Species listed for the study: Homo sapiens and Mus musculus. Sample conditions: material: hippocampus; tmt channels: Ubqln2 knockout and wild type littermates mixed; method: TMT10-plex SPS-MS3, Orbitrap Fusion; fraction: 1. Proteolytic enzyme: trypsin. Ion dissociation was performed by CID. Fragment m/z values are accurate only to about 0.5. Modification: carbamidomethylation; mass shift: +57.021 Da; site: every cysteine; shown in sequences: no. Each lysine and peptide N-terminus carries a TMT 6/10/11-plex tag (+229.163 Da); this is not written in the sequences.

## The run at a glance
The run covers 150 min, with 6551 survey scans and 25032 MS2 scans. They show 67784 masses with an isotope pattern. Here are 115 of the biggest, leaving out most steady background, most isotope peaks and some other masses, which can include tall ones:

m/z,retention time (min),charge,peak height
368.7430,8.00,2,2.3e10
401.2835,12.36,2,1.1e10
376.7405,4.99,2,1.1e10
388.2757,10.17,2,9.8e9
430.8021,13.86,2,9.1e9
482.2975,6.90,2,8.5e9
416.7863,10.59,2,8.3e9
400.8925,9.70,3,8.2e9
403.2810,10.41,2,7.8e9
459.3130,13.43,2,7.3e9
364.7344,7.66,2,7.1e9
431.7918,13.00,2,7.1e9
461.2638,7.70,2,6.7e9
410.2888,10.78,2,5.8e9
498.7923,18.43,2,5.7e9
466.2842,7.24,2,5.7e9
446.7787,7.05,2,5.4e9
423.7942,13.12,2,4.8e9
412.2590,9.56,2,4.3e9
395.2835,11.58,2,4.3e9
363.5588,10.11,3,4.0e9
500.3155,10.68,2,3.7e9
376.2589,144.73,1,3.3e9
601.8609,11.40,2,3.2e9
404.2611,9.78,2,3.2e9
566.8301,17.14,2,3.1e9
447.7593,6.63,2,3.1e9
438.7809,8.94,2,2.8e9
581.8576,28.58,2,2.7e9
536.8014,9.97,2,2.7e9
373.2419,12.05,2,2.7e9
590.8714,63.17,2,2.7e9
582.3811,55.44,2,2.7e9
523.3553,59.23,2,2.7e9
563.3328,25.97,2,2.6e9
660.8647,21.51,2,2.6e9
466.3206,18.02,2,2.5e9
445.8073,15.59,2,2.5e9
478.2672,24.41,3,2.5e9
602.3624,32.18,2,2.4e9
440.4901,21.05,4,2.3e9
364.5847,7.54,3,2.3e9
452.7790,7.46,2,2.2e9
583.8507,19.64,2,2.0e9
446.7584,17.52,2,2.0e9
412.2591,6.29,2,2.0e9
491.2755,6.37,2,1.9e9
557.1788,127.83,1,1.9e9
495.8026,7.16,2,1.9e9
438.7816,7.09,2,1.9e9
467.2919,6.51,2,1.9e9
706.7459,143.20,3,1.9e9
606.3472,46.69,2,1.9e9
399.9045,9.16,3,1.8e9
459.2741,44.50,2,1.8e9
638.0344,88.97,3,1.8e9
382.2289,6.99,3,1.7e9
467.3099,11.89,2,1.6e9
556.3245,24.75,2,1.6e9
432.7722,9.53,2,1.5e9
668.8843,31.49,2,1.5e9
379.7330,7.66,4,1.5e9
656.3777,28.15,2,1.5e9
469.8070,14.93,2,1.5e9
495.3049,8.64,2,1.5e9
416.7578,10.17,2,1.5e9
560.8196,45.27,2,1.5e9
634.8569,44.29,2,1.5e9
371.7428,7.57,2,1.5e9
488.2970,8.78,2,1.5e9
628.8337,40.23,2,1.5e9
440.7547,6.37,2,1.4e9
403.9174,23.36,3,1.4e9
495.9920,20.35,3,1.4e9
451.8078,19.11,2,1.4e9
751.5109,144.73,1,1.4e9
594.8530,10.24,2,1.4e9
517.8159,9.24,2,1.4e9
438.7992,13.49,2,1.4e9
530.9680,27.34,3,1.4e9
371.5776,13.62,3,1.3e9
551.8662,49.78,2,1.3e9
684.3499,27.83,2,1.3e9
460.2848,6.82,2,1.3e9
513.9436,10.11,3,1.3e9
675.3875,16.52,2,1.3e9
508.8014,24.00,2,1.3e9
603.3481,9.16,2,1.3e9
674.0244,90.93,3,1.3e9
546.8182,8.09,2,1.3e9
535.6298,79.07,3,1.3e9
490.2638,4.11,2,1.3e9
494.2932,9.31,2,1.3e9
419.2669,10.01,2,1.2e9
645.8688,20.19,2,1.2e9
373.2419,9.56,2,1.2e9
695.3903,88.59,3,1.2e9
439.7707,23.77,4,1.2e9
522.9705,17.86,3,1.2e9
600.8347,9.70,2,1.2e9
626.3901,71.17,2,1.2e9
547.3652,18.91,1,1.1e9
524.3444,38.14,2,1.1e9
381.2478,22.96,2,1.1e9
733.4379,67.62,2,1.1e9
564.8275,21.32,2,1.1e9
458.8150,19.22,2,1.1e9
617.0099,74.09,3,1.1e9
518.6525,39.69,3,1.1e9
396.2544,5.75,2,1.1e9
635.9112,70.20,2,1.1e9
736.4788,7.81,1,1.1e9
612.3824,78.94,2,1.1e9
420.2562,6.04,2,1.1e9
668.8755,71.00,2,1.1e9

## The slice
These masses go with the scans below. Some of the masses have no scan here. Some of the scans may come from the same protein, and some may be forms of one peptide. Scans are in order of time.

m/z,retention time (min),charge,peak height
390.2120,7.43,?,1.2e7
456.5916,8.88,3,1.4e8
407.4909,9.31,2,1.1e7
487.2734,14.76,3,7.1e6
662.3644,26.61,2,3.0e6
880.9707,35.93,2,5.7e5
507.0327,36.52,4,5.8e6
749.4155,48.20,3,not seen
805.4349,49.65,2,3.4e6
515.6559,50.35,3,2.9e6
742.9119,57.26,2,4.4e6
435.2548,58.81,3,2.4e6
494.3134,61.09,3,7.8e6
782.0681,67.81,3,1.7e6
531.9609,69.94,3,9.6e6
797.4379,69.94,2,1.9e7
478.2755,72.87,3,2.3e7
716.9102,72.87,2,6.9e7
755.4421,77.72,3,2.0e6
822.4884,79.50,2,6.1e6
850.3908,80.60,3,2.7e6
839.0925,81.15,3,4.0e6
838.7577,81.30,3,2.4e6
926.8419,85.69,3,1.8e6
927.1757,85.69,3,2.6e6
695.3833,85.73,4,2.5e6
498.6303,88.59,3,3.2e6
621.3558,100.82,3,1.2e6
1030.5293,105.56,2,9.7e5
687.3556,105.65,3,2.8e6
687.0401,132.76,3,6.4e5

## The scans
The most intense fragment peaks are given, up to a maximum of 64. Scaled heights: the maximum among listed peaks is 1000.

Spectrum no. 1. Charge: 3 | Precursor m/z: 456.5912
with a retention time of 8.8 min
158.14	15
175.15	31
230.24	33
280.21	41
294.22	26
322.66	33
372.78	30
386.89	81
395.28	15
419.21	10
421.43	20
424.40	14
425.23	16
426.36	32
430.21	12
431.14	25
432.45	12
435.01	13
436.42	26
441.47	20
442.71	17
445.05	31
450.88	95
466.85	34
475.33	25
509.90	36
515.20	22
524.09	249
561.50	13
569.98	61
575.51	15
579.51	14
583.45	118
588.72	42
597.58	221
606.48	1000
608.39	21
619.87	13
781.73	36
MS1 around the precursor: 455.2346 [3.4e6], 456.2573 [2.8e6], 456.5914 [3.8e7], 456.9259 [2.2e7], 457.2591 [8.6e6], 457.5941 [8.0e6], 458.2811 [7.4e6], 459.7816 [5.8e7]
Matches:
1. KGQCNFR, 95%
Peak identities: y1 (175.15), y3 (436.42), y6 (781.73), b3++ (386.89), b5++ (524.09), b6++ (597.58), b5-H2O++ (515.20), b6-H2O++ (588.72), precursor-H2O+++ (450.88)

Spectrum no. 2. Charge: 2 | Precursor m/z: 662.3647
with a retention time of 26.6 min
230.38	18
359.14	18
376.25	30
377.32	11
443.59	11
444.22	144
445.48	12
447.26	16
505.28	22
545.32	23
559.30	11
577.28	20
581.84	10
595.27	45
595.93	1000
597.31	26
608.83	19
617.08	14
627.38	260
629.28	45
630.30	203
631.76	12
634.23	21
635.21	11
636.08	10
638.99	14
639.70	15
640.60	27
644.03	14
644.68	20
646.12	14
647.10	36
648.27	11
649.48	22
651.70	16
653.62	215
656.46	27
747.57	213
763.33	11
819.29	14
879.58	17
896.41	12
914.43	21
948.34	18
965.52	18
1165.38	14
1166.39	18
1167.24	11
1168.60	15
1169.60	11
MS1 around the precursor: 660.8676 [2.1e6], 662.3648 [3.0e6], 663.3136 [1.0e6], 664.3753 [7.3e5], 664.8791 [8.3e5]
Matches: no reliable match

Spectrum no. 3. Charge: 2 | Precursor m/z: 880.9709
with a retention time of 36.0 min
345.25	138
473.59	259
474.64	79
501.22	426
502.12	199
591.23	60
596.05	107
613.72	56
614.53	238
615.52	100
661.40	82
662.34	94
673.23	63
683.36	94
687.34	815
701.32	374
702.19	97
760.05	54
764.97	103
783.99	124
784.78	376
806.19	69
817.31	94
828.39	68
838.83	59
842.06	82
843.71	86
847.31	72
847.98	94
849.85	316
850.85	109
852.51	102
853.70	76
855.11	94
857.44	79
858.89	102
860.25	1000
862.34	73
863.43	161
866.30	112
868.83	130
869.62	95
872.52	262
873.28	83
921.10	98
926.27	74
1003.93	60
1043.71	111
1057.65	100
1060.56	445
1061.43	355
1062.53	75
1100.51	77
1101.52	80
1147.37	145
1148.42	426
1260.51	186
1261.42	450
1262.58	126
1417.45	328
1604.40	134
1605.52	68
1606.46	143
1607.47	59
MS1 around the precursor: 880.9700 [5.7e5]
Matches:
1. DGVLSPSSQAQLSSR, 90%
Peak identities: y6 (661.40), y10 (1060.56), y11 (1147.37), y12 (1260.51), b1 (345.25), b3 (501.22), b4 (614.53), b5 (701.32), b9 (1100.51), b5-H2O (683.36), a5 (673.23), a7 (857.44), b4 isotope (615.52), b5 isotope (702.19), y10 isotope (1061.43)

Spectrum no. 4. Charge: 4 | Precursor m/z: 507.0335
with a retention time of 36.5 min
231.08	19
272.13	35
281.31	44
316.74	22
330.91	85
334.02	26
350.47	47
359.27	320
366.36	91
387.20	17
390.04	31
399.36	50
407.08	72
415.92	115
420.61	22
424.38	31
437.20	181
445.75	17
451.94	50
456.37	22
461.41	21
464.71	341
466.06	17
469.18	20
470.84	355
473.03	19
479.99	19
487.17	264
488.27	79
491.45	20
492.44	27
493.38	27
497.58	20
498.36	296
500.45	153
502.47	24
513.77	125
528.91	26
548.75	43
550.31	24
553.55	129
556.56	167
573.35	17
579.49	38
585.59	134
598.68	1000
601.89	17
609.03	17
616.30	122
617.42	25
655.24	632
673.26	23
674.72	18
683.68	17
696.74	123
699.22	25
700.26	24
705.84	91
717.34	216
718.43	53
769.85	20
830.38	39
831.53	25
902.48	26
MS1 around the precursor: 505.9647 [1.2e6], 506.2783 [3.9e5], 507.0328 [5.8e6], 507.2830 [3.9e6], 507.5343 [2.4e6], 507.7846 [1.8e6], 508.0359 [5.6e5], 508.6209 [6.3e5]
Matches:
1. GHHVLEPPVITEQSPR, 99%
Peak identities: y2 (272.13), y3 (359.27), y4 (487.17), y5 (616.30), y6 (717.34), y7 (830.38), y7++ (415.92), b2 (424.38), b4++ (330.91), b6 (902.48), b7++ (500.45), b8+++ (366.36), b9++ (598.68), b10++ (655.24), b10+++ (437.20), b11++ (705.84), b11+++ (470.84), b13+++ (556.56), b14+++ (585.59), y4-H2O (469.18), y10-H2O++ (553.55), y9++ or b12+++ (513.77), y4 isotope (488.27), y5 isotope (617.42), y6 isotope (718.43), y7 isotope (831.53)

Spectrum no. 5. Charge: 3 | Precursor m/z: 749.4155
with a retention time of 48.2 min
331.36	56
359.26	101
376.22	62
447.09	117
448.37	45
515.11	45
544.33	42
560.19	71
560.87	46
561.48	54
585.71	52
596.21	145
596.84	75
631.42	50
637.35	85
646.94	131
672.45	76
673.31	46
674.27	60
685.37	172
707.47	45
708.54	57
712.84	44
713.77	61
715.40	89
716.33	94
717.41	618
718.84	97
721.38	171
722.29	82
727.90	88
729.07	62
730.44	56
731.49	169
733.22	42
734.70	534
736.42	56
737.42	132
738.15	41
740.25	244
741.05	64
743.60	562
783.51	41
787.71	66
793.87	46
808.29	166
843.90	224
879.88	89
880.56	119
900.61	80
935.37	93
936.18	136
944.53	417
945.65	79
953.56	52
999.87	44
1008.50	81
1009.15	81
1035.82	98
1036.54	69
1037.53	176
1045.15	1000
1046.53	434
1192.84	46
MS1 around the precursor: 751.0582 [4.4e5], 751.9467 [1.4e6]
Matches:
1. VLTVTAVQENLMSALAEAR(+0.98), 35%
Peak identities: y3 (376.22), y4 (447.09), y6 (631.42), b15++ (900.61), b16++ (936.18), y3-NH3 (359.26)

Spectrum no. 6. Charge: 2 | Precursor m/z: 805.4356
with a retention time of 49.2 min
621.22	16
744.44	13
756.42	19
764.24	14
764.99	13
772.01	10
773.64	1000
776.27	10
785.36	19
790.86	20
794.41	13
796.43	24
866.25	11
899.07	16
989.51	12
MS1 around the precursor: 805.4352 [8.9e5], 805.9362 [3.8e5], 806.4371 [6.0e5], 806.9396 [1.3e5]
Matches:
1. AACVLTTQTLM(+15.99)R, 60%
Peak identities: precursor-H2O++ (796.43)

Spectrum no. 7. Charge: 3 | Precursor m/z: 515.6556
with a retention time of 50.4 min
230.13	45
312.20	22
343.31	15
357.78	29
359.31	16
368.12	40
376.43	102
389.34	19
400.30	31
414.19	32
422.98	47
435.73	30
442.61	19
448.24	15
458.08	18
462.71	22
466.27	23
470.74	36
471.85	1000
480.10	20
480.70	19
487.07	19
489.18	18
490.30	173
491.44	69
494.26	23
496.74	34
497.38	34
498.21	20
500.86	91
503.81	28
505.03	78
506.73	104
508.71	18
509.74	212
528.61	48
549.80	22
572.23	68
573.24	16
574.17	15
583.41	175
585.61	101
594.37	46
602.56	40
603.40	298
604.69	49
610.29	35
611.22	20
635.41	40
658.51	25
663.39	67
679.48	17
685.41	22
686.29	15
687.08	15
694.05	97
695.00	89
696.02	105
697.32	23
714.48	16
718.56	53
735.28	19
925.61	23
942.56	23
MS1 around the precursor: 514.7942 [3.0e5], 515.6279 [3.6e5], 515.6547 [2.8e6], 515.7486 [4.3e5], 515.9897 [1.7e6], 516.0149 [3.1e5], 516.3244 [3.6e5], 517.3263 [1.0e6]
Matches:
1. RQLSLDINK, 99%
Peak identities: y1 (376.43), y2 (490.30), y3 (603.40), y4 (718.56), b4++ (357.78), b6 (942.56), b6++ (471.85), b7++ (528.61), b8++ (585.61), b2-NH3 (497.38), precursor-H2O+++ (509.74), y2 isotope (491.44)

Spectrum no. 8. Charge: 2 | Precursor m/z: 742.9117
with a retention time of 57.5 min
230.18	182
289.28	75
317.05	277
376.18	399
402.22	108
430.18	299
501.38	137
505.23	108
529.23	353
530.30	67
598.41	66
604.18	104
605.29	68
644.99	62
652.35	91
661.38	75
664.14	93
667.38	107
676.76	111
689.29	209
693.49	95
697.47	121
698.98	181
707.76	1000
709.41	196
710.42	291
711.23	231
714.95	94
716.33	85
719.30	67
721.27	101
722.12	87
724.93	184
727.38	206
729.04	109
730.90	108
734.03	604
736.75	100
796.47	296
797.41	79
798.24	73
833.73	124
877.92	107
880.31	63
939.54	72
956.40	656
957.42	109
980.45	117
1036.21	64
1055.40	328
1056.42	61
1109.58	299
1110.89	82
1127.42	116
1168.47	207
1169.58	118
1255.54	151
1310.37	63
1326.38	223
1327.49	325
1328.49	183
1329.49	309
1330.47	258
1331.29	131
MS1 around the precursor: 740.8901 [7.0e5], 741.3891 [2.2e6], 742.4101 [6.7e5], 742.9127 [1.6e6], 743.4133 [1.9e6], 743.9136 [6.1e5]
Matches:
1. SLVCSGFEK, 99%
Peak identities: y1 (376.18), y2 (505.23), y3 (652.35), y4 (709.41), y5 (796.47), y6 (956.40), y7 (1055.40), y8 (1168.47), b1 (317.05), b2 (430.18), b3 (529.23), b4 (689.29), b7 (980.45), b8 (1109.58), y6-NH3 (939.54), a1 (289.28), a2 (402.22), a3 (501.38), a4 (661.38), precursor-H2O++ (734.03), b3 isotope (530.30), y5 isotope (797.41), y6 isotope (957.42), y7 isotope (1056.42), y8 isotope (1169.58)

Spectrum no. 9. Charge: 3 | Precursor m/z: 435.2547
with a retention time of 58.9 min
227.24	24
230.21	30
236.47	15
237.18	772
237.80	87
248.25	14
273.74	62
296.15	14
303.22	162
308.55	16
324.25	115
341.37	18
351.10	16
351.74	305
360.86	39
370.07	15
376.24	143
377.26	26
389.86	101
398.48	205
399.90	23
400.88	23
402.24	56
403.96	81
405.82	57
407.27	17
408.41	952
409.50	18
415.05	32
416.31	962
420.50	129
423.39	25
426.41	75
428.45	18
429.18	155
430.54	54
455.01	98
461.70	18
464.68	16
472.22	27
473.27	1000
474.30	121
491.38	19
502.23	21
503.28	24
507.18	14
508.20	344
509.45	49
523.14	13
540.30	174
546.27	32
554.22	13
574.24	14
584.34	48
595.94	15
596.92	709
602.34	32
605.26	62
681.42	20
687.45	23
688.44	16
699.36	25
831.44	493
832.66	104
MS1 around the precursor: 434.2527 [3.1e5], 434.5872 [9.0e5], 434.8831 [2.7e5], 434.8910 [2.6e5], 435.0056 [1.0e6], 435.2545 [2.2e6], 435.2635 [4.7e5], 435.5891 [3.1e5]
Matches:
1. FMPPEPK, 99%
Peak identities: y1 (376.24), y2 (473.27), y2++ (237.18), y3 (602.34), y4 (699.36), y5++ (398.48), b2 (508.20), b3 (605.26), b3++ (303.22), b4++ (351.74), b5 (831.44), b5++ (416.31), y3-H2O (584.34), y5-H2O++ (389.86), precursor-H2O+++ (429.18), y2 isotope (474.30)

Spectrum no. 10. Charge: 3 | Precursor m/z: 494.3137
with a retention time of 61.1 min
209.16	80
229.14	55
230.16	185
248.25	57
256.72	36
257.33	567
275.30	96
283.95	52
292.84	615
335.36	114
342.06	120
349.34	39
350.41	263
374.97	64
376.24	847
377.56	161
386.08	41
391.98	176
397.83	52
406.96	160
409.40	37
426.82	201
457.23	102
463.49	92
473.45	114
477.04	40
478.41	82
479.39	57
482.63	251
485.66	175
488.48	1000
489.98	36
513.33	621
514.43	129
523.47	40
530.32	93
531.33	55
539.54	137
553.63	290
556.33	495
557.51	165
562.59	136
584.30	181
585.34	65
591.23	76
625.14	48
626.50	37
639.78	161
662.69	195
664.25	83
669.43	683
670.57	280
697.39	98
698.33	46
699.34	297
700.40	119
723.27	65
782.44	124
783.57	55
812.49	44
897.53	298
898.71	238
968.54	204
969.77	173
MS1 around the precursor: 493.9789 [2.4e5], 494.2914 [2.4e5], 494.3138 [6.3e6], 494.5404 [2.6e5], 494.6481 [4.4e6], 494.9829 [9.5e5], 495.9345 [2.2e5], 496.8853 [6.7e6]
Matches:
1. GGIVLIDAHK, 99%
Peak identities: y1 (376.24), y2 (513.33), y2++ (257.33), y3 (584.30), y3++ (292.84), y4 (699.34), y4++ (350.41), y5 (812.49), y5++ (406.96), y6++ (463.49), b3 (457.23), b4 (556.33), b5 (669.43), b5++ (335.36), b6 (782.44), b6++ (391.98), b7 (897.53), b8 (968.54), b9++ (553.63), y5-H2O++ (397.83), precursor-H2O+++ (488.48), y2 isotope (514.43), b4 isotope (557.51), y3 isotope (585.34), b5 isotope (670.57), y4 isotope (700.40), b6 isotope (783.57)

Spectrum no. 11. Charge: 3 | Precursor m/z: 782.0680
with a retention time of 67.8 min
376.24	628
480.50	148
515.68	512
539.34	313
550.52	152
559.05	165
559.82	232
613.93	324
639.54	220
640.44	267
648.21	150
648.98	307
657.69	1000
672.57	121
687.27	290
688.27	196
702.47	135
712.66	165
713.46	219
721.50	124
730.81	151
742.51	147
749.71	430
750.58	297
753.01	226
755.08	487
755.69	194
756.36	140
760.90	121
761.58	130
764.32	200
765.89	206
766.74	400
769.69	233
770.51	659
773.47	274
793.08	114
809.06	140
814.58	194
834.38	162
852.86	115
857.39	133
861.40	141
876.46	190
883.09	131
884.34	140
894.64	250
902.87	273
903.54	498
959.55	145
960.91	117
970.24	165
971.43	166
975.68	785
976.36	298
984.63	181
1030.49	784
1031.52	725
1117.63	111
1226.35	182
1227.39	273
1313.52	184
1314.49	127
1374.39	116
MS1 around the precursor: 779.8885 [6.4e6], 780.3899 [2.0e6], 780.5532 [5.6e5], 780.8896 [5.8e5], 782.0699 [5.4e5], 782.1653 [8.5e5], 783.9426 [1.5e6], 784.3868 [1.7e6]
Matches:
1. VTDANDNAPVFSQDTYK with an M+1 precursor, 98%
Peak identities: y1 (376.24), y2 (539.34), y3 (640.44), y7 (1117.63), y9++ (657.69), y11++ (749.71), b7 (959.55), b8 (1030.49), b8++ (515.68), b10++ (613.93), b11++ (687.27), b12++ (730.81), b14++ (852.86), b15++ (902.87), b16++ (984.63), b16-H2O++ (975.68)

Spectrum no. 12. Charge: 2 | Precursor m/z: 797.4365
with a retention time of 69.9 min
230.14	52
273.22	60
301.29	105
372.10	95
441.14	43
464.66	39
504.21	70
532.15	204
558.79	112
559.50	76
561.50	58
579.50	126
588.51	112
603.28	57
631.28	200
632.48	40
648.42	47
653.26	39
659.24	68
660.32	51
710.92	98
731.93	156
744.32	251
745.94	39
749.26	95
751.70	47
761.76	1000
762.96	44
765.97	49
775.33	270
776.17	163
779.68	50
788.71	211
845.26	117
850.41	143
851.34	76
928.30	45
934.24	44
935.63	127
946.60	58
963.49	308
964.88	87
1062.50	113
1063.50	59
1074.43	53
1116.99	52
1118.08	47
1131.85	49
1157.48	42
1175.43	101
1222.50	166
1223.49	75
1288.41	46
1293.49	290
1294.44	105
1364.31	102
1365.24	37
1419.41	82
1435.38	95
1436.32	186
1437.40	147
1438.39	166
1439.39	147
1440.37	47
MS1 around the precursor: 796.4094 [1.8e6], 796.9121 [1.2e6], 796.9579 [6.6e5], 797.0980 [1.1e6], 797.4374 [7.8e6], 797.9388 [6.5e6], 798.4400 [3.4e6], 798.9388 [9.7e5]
Matches:
1. AACVLTTQTLMR, 99%
Peak identities: y5 (648.42), y6 (749.26), y7 (850.41), y8 (963.49), y9 (1062.50), y10 (1222.50), y11 (1293.49), b1 (301.29), b2 (372.10), b3 (532.15), b4 (631.28), b5 (744.32), b6 (845.26), b8 (1074.43), b9 (1175.43), b7-H2O (928.30), b9-H2O (1157.48), a1 (273.22), a3 (504.21), a4 (603.28), b4 isotope (632.48), y7 isotope (851.34), y9 isotope (1063.50), y10 isotope (1223.49), y11 isotope (1294.44)

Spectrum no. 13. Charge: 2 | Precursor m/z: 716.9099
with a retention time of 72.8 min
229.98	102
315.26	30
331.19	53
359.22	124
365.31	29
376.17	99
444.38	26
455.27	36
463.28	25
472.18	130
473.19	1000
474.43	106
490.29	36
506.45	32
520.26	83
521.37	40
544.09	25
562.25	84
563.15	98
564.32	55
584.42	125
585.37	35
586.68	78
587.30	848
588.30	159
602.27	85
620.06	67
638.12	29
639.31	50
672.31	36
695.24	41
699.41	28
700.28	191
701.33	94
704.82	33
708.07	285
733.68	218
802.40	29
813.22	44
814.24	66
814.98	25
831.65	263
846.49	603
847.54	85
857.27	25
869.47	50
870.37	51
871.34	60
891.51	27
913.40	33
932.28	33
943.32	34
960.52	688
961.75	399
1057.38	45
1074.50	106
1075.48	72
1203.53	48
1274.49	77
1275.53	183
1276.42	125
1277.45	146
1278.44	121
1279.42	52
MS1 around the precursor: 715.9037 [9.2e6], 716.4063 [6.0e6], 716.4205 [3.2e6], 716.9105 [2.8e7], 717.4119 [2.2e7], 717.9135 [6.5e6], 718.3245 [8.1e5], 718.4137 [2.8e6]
Matches:
1. ELDIMEPK, 99%
Peak identities: y1 (376.17), y2 (473.19), y3 (602.27), y4 (733.68), y5 (846.49), y7 (1074.50), b1 (359.22), b2 (472.18), b3 (587.30), b4 (700.28), b5 (831.65), b6 (960.52), y3-H2O (584.42), a1 (331.19), a2 (444.38), precursor-H2O++ (708.07), b3 isotope (588.30), b4 isotope (701.33), y5 isotope (847.54), y7 isotope (1075.48)

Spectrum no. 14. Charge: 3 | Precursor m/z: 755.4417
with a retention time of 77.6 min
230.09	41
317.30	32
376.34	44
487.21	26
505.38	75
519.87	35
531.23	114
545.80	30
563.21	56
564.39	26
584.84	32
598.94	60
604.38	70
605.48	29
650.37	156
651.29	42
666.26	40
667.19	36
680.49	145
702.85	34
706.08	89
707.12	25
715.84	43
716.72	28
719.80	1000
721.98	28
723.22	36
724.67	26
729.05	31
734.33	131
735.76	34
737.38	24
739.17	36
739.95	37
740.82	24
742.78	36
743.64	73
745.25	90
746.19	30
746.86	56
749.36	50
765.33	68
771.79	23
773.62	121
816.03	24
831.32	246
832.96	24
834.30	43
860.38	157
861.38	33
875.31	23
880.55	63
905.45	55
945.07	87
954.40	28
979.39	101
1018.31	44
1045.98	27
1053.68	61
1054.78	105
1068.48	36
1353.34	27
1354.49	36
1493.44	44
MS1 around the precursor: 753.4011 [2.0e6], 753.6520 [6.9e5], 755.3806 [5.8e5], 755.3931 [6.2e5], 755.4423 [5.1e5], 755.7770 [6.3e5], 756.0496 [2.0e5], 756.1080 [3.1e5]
Matches:
1. ALKPGLSAYADDVEK, 99%
Peak identities: y1 (376.34), y2 (505.38), y3 (604.38), y4 (719.80), y6 (905.45), y7 (1068.48), b6++ (519.87), b8++ (598.94), b9++ (680.49), b11++ (773.62), b12++ (831.32), b13++ (880.55), b14++ (945.07), a3 (743.64), y3 isotope (605.48)

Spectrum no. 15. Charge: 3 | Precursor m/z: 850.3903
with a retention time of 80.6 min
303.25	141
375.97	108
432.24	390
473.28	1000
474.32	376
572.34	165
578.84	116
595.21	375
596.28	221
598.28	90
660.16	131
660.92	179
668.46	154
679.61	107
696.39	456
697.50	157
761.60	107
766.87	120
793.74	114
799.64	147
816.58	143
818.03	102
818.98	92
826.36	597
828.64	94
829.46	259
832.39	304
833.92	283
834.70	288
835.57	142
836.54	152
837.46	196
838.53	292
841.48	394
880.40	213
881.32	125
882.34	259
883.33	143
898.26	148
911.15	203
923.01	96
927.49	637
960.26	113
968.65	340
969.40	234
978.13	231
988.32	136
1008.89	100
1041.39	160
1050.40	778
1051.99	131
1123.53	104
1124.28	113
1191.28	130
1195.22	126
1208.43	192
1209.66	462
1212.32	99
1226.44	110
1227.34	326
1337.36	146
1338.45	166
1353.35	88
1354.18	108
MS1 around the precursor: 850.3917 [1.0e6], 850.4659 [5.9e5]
Matches: no peptide assigned

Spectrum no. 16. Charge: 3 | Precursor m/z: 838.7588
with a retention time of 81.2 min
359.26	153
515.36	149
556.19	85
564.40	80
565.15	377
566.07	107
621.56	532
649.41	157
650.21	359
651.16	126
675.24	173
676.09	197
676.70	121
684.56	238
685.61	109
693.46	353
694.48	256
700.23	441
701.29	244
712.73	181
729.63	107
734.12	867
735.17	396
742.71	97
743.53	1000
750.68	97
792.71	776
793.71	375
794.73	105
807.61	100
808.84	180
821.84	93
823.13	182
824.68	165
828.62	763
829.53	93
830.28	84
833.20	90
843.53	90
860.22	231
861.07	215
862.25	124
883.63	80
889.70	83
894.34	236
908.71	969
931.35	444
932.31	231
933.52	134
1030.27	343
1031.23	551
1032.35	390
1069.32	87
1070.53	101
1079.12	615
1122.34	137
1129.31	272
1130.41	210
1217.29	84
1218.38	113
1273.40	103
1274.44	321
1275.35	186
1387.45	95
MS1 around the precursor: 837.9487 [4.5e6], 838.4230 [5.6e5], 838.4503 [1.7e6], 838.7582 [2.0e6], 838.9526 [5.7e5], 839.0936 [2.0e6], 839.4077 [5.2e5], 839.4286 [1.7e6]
Matches:
1. RQEEAWVIGSVVACPEDSPR, 99%
Peak identities: y3 (359.26), y6 (700.23), y7 (860.22), y8 (931.35), y9 (1030.27), y10 (1129.31), y10++ (565.15), y12 (1273.40), y14++ (743.53), b5 (843.53), b6++ (515.36), b8++ (621.56), b9++ (650.21), b10++ (693.46), b11++ (742.71), b12++ (792.71), b18++ (1122.34), y6 isotope (701.29), y8 isotope (932.31), y10 isotope (1130.41)

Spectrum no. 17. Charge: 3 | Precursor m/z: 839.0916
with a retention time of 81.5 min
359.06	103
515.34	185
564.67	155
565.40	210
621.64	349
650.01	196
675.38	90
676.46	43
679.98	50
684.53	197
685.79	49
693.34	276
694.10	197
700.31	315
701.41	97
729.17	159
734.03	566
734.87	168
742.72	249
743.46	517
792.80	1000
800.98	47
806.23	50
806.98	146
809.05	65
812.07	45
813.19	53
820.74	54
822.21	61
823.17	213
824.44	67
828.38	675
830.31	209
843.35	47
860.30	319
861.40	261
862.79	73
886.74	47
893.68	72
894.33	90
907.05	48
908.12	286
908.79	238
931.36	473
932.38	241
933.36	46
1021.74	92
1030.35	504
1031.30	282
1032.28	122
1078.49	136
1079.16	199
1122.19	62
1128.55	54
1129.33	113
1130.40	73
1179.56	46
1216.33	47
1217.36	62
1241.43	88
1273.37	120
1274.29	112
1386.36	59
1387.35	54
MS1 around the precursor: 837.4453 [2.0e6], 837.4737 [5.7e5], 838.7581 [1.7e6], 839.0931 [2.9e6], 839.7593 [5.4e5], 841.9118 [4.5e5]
Matches:
1. RQEEAWVIGSVVACPEDSPR with an M+1 precursor, 90%
Peak identities: y3 (359.06), y6 (700.31), y7 (860.30), y8 (931.36), y9 (1030.35), y10 (1129.33), y10++ (565.40), y11 (1216.33), y12 (1273.37), y14++ (743.46), b6++ (515.34), b7 (1128.55), b8 (1241.43), b8++ (621.64), b9++ (650.01), b10++ (693.34), b11++ (742.72), b12++ (792.80), b13++ (828.38), b14++ (908.12), b17++ (1078.49), b18++ (1122.19), b10-H2O++ (684.53), b11-H2O++ (734.03), y6 isotope (701.41), y8 isotope (932.38), y9 isotope (1031.30), y10 isotope (1130.40), y12 isotope (1274.29)

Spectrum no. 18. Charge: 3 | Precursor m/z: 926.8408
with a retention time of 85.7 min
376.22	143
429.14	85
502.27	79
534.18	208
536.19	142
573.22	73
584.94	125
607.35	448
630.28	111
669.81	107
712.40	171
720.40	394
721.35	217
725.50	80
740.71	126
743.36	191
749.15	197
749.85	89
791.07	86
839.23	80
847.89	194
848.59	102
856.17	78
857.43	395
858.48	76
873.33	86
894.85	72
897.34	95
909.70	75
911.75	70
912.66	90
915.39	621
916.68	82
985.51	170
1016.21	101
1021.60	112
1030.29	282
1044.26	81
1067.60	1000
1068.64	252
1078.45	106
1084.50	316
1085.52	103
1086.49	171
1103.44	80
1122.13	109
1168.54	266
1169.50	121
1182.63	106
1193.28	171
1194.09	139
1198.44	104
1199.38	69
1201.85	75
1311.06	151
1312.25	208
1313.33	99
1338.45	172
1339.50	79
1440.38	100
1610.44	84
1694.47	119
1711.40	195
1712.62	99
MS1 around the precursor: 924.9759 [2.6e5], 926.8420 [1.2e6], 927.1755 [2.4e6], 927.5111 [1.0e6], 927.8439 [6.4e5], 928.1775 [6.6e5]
Matches:
1. NASAGLNQVNNQGLTPLHLACK, 99%
Peak identities: y1 (376.22), y2 (536.19), y3 (607.35), y4 (720.40), y7 (1067.60), y8 (1168.54), y8++ (584.94), y10++ (669.81), y12++ (791.07), y14++ (897.34), y18++ (1103.44), y20++ (1182.63), b3 (502.27), b4 (573.22), b5 (630.28), b6 (743.36), b8 (985.51), b9 (1084.50), b10 (1198.44), b13++ (749.85), b18++ (1030.29), b19++ (1086.49), b20++ (1122.13), b21-H2O++ (1193.28), y5++ or b7++ (429.14), y5 or b7 (857.43), y4 isotope (721.35), y7 isotope (1068.64), b9 isotope (1085.52), y8 isotope (1169.50), b10 isotope (1199.38)

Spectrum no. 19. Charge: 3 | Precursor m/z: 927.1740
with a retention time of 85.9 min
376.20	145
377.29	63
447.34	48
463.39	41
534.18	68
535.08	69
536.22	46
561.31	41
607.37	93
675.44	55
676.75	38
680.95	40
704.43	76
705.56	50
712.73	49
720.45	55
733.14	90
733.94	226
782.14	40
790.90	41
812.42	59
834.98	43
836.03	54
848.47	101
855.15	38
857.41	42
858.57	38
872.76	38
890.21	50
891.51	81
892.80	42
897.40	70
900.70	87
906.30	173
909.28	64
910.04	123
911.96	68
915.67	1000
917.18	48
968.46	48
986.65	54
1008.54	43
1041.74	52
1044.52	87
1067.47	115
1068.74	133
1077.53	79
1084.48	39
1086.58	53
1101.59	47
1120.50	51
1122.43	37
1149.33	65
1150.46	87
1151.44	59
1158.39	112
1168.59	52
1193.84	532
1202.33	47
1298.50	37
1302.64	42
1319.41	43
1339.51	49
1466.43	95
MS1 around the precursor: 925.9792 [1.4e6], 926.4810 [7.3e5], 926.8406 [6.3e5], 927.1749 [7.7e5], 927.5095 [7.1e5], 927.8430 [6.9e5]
Matches:
1. NASAGLNQVNNQGLTPLHLACK with an M+1 precursor, 75%
Peak identities: y1 (376.20), y3 (607.37), y4 (720.45), y7 (1067.47), y8 (1168.59), y11++ (733.94), y12++ (790.90), y14++ (897.40), b9 (1084.48), b19++ (1086.58), b21++ (1202.33), y8-H2O (1150.46), b8-NH3 (968.46), b21-NH3++ (1193.84), y8-H2O isotope (1151.44)

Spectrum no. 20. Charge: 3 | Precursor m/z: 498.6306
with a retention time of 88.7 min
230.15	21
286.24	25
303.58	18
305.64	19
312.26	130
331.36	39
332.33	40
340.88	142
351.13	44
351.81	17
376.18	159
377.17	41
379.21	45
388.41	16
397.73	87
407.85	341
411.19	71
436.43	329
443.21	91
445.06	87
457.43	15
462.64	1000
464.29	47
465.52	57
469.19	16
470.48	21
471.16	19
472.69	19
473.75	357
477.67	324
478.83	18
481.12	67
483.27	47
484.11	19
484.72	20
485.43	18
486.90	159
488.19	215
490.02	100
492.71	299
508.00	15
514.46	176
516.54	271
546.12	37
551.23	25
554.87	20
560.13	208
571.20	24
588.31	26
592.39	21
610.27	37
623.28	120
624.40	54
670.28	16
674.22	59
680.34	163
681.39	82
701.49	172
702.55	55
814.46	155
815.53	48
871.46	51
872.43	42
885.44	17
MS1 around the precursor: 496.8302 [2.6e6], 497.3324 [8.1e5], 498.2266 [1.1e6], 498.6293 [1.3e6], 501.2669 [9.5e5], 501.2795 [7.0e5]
Matches:
1. SLSALLGCSK, 98%
Peak identities: y1 (376.18), y3 (623.28), y3++ (312.26), y4 (680.34), y4++ (340.88), b4 (588.31), b5 (701.49), b5++ (351.13), b6 (814.46), b6++ (407.85), b7 (871.46), b7++ (436.43), b8++ (516.54), b9++ (560.13), precursor-H2O+++ (492.71), y1 isotope (377.17), y3 isotope (624.40), y4 isotope (681.39), b5 isotope (702.55), b6 isotope (815.53)

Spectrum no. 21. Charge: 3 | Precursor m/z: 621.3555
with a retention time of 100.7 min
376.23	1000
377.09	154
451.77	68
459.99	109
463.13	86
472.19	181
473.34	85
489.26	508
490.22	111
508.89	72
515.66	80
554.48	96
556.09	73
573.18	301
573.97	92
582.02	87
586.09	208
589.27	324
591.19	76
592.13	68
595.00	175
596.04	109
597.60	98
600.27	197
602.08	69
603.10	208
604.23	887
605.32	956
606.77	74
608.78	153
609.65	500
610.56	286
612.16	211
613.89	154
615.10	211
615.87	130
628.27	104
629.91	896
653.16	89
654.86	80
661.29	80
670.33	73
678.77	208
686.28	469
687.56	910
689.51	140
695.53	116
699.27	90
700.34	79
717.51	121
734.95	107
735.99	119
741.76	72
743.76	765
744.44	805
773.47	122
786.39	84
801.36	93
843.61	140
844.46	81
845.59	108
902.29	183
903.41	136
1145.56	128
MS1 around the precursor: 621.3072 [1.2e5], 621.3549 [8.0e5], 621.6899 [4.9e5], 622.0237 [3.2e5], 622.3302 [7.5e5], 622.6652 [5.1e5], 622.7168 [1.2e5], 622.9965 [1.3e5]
Matches:
1. LETISEDQLDLK, 99%
Peak identities: y1 (376.23), y2 (489.26), y3 (604.23), y8++ (589.27), b2 (472.19), b4 (686.28), b5 (773.47), b6 (902.29), b6++ (451.77), b8 (1145.56), b9++ (629.91), b10++ (687.56), b11++ (743.76), b11-H2O++ (734.95), b3 or b8++ (573.18), y1 isotope (377.09), y2 isotope (490.22)

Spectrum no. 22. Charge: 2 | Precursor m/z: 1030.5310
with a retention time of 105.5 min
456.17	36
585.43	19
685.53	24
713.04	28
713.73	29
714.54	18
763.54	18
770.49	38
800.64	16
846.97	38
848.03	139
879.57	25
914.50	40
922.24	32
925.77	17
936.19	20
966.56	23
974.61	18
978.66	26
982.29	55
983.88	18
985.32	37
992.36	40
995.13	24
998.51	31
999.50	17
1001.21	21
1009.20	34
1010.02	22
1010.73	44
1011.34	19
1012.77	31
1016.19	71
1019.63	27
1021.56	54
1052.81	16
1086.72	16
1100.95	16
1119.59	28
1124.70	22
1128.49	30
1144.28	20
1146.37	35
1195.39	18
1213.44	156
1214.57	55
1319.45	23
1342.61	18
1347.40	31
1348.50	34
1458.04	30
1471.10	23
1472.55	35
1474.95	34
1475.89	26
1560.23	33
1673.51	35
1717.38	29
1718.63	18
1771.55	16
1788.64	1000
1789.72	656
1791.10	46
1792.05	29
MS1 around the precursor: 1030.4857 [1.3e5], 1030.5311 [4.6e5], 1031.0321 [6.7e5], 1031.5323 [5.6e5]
Matches:
1. LLEGAGGSPSDAFEIDPR, 99%
Peak identities: y10 (1146.37), y13 (1347.40), b2 (456.17), b6 (770.49), b8 (914.50), b9 (1011.34), b11 (1213.44), b15 (1673.51), b16 (1788.64), y10-H2O (1128.49), precursor-H2O++ (1021.56), b11 isotope (1214.57), b16 isotope (1789.72)

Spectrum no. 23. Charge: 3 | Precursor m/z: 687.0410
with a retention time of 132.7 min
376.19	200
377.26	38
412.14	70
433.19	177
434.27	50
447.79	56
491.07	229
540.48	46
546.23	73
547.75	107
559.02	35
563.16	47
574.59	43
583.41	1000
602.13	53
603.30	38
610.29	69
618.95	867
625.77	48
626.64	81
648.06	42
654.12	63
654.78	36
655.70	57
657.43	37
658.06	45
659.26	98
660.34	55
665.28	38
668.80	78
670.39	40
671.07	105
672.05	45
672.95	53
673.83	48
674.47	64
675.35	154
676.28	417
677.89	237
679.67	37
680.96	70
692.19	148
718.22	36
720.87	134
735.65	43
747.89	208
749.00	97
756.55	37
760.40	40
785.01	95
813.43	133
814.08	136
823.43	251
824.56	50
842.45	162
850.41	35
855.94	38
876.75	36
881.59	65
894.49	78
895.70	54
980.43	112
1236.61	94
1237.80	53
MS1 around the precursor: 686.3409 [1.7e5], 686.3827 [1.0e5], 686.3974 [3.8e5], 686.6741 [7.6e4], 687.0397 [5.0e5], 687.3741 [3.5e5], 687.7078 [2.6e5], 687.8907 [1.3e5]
Matches:
1. SFVNGFVNAAFGQDK, 99%
Peak identities: y1 (376.19), y4 (676.28), y5 (823.43), y5++ (412.14), y6 (894.49), b7 (980.43), b8++ (547.75), b9++ (583.41), b10 (1236.61), b10++ (618.95), b12++ (720.87), b13++ (785.01), b14++ (842.45), y2 or b7++ (491.07), b4-H2O or y4-NH3 (659.26), b11++ or y11++ (692.19), y1 isotope (377.26), y5 isotope (824.56), b10 isotope (1237.80)

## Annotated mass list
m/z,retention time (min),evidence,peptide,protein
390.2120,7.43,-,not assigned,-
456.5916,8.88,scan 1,KGQCNFR,L1cam
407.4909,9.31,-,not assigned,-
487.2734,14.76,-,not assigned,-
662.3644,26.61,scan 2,not assigned,-
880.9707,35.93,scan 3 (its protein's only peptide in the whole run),DGVLSPSSQAQLSSR,Uevld (rests on one peptide)
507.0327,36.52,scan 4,GHHVLEPPVITEQSPR,L1cam
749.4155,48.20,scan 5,VLTVTAVQENLMSALAEAR(+0.98) (only a guess),"Gart, if the peptide is right"
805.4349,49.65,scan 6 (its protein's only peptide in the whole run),AACVLTTQTLM(+15.99)R (uncertain),"Dip2b, if the peptide is right (rests on one peptide)"
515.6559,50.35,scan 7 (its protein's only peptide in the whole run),RQLSLDINK,Brd4 (or a close relative) (rests on one peptide)
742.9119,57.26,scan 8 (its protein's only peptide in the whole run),SLVCSGFEK,Cmc4 (rests on one peptide)
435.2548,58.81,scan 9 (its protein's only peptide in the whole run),FMPPEPK,Ache (rests on one peptide)
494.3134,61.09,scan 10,GGIVLIDAHK,HERC1
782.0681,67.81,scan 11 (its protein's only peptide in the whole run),VTDANDNAPVFSQDTYK with an M+1 precursor,Pcdhgb1 (rests on one peptide)
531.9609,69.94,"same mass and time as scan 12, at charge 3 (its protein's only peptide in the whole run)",AACVLTTQTLMR,Dip2b (rests on one peptide)
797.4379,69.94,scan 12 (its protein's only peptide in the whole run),AACVLTTQTLMR,Dip2b (rests on one peptide)
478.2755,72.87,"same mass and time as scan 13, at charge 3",ELDIMEPK,Psmd2
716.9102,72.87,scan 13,ELDIMEPK,Psmd2
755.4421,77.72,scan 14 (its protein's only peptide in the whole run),ALKPGLSAYADDVEK,Entpd6 (rests on one peptide)
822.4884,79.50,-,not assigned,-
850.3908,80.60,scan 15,not assigned,-
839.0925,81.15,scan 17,RQEEAWVIGSVVACPEDSPR with an M+1 precursor,Gart
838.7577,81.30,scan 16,RQEEAWVIGSVVACPEDSPR,Gart
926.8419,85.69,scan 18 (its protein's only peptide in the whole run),NASAGLNQVNNQGLTPLHLACK,Pla2g6 (rests on one peptide)
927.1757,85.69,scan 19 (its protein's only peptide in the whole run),NASAGLNQVNNQGLTPLHLACK with an M+1 precursor (uncertain),"Pla2g6, if the peptide is right (rests on one peptide)"
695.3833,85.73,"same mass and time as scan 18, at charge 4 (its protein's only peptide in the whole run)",NASAGLNQVNNQGLTPLHLACK,Pla2g6 (rests on one peptide)
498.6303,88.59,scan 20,SLSALLGCSK,HERC1
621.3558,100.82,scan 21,LETISEDQLDLK,Gbp9
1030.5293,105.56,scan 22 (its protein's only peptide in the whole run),LLEGAGGSPSDAFEIDPR,Celsr2 (rests on one peptide)
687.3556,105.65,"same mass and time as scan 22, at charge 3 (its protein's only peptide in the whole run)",LLEGAGGSPSDAFEIDPR,Celsr2 (rests on one peptide)
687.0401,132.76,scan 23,SFVNGFVNAAFGQDK,Psmd2

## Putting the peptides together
- Scans 1 and 4: 2 peptides of Neural cell adhesion molecule L1 (L1cam, P11627). These scans cover residues 28-43 and 1040-1046 of its 1260 residues.
- Scans 10 and 20: 2 peptides of Probable E3 ubiquitin-protein ligase HERC1 (HERC1, Q15751, Homo sapiens). These scans cover residues 2518-2527 and 3617-3626 of its 4861 residues.
- Scans 13 and 23: 2 peptides of 26S proteasome non-ATPase regulatory subunit 2 (Psmd2, Q8VDM4). These scans cover residues 336-343 and 375-389 of its 908 residues.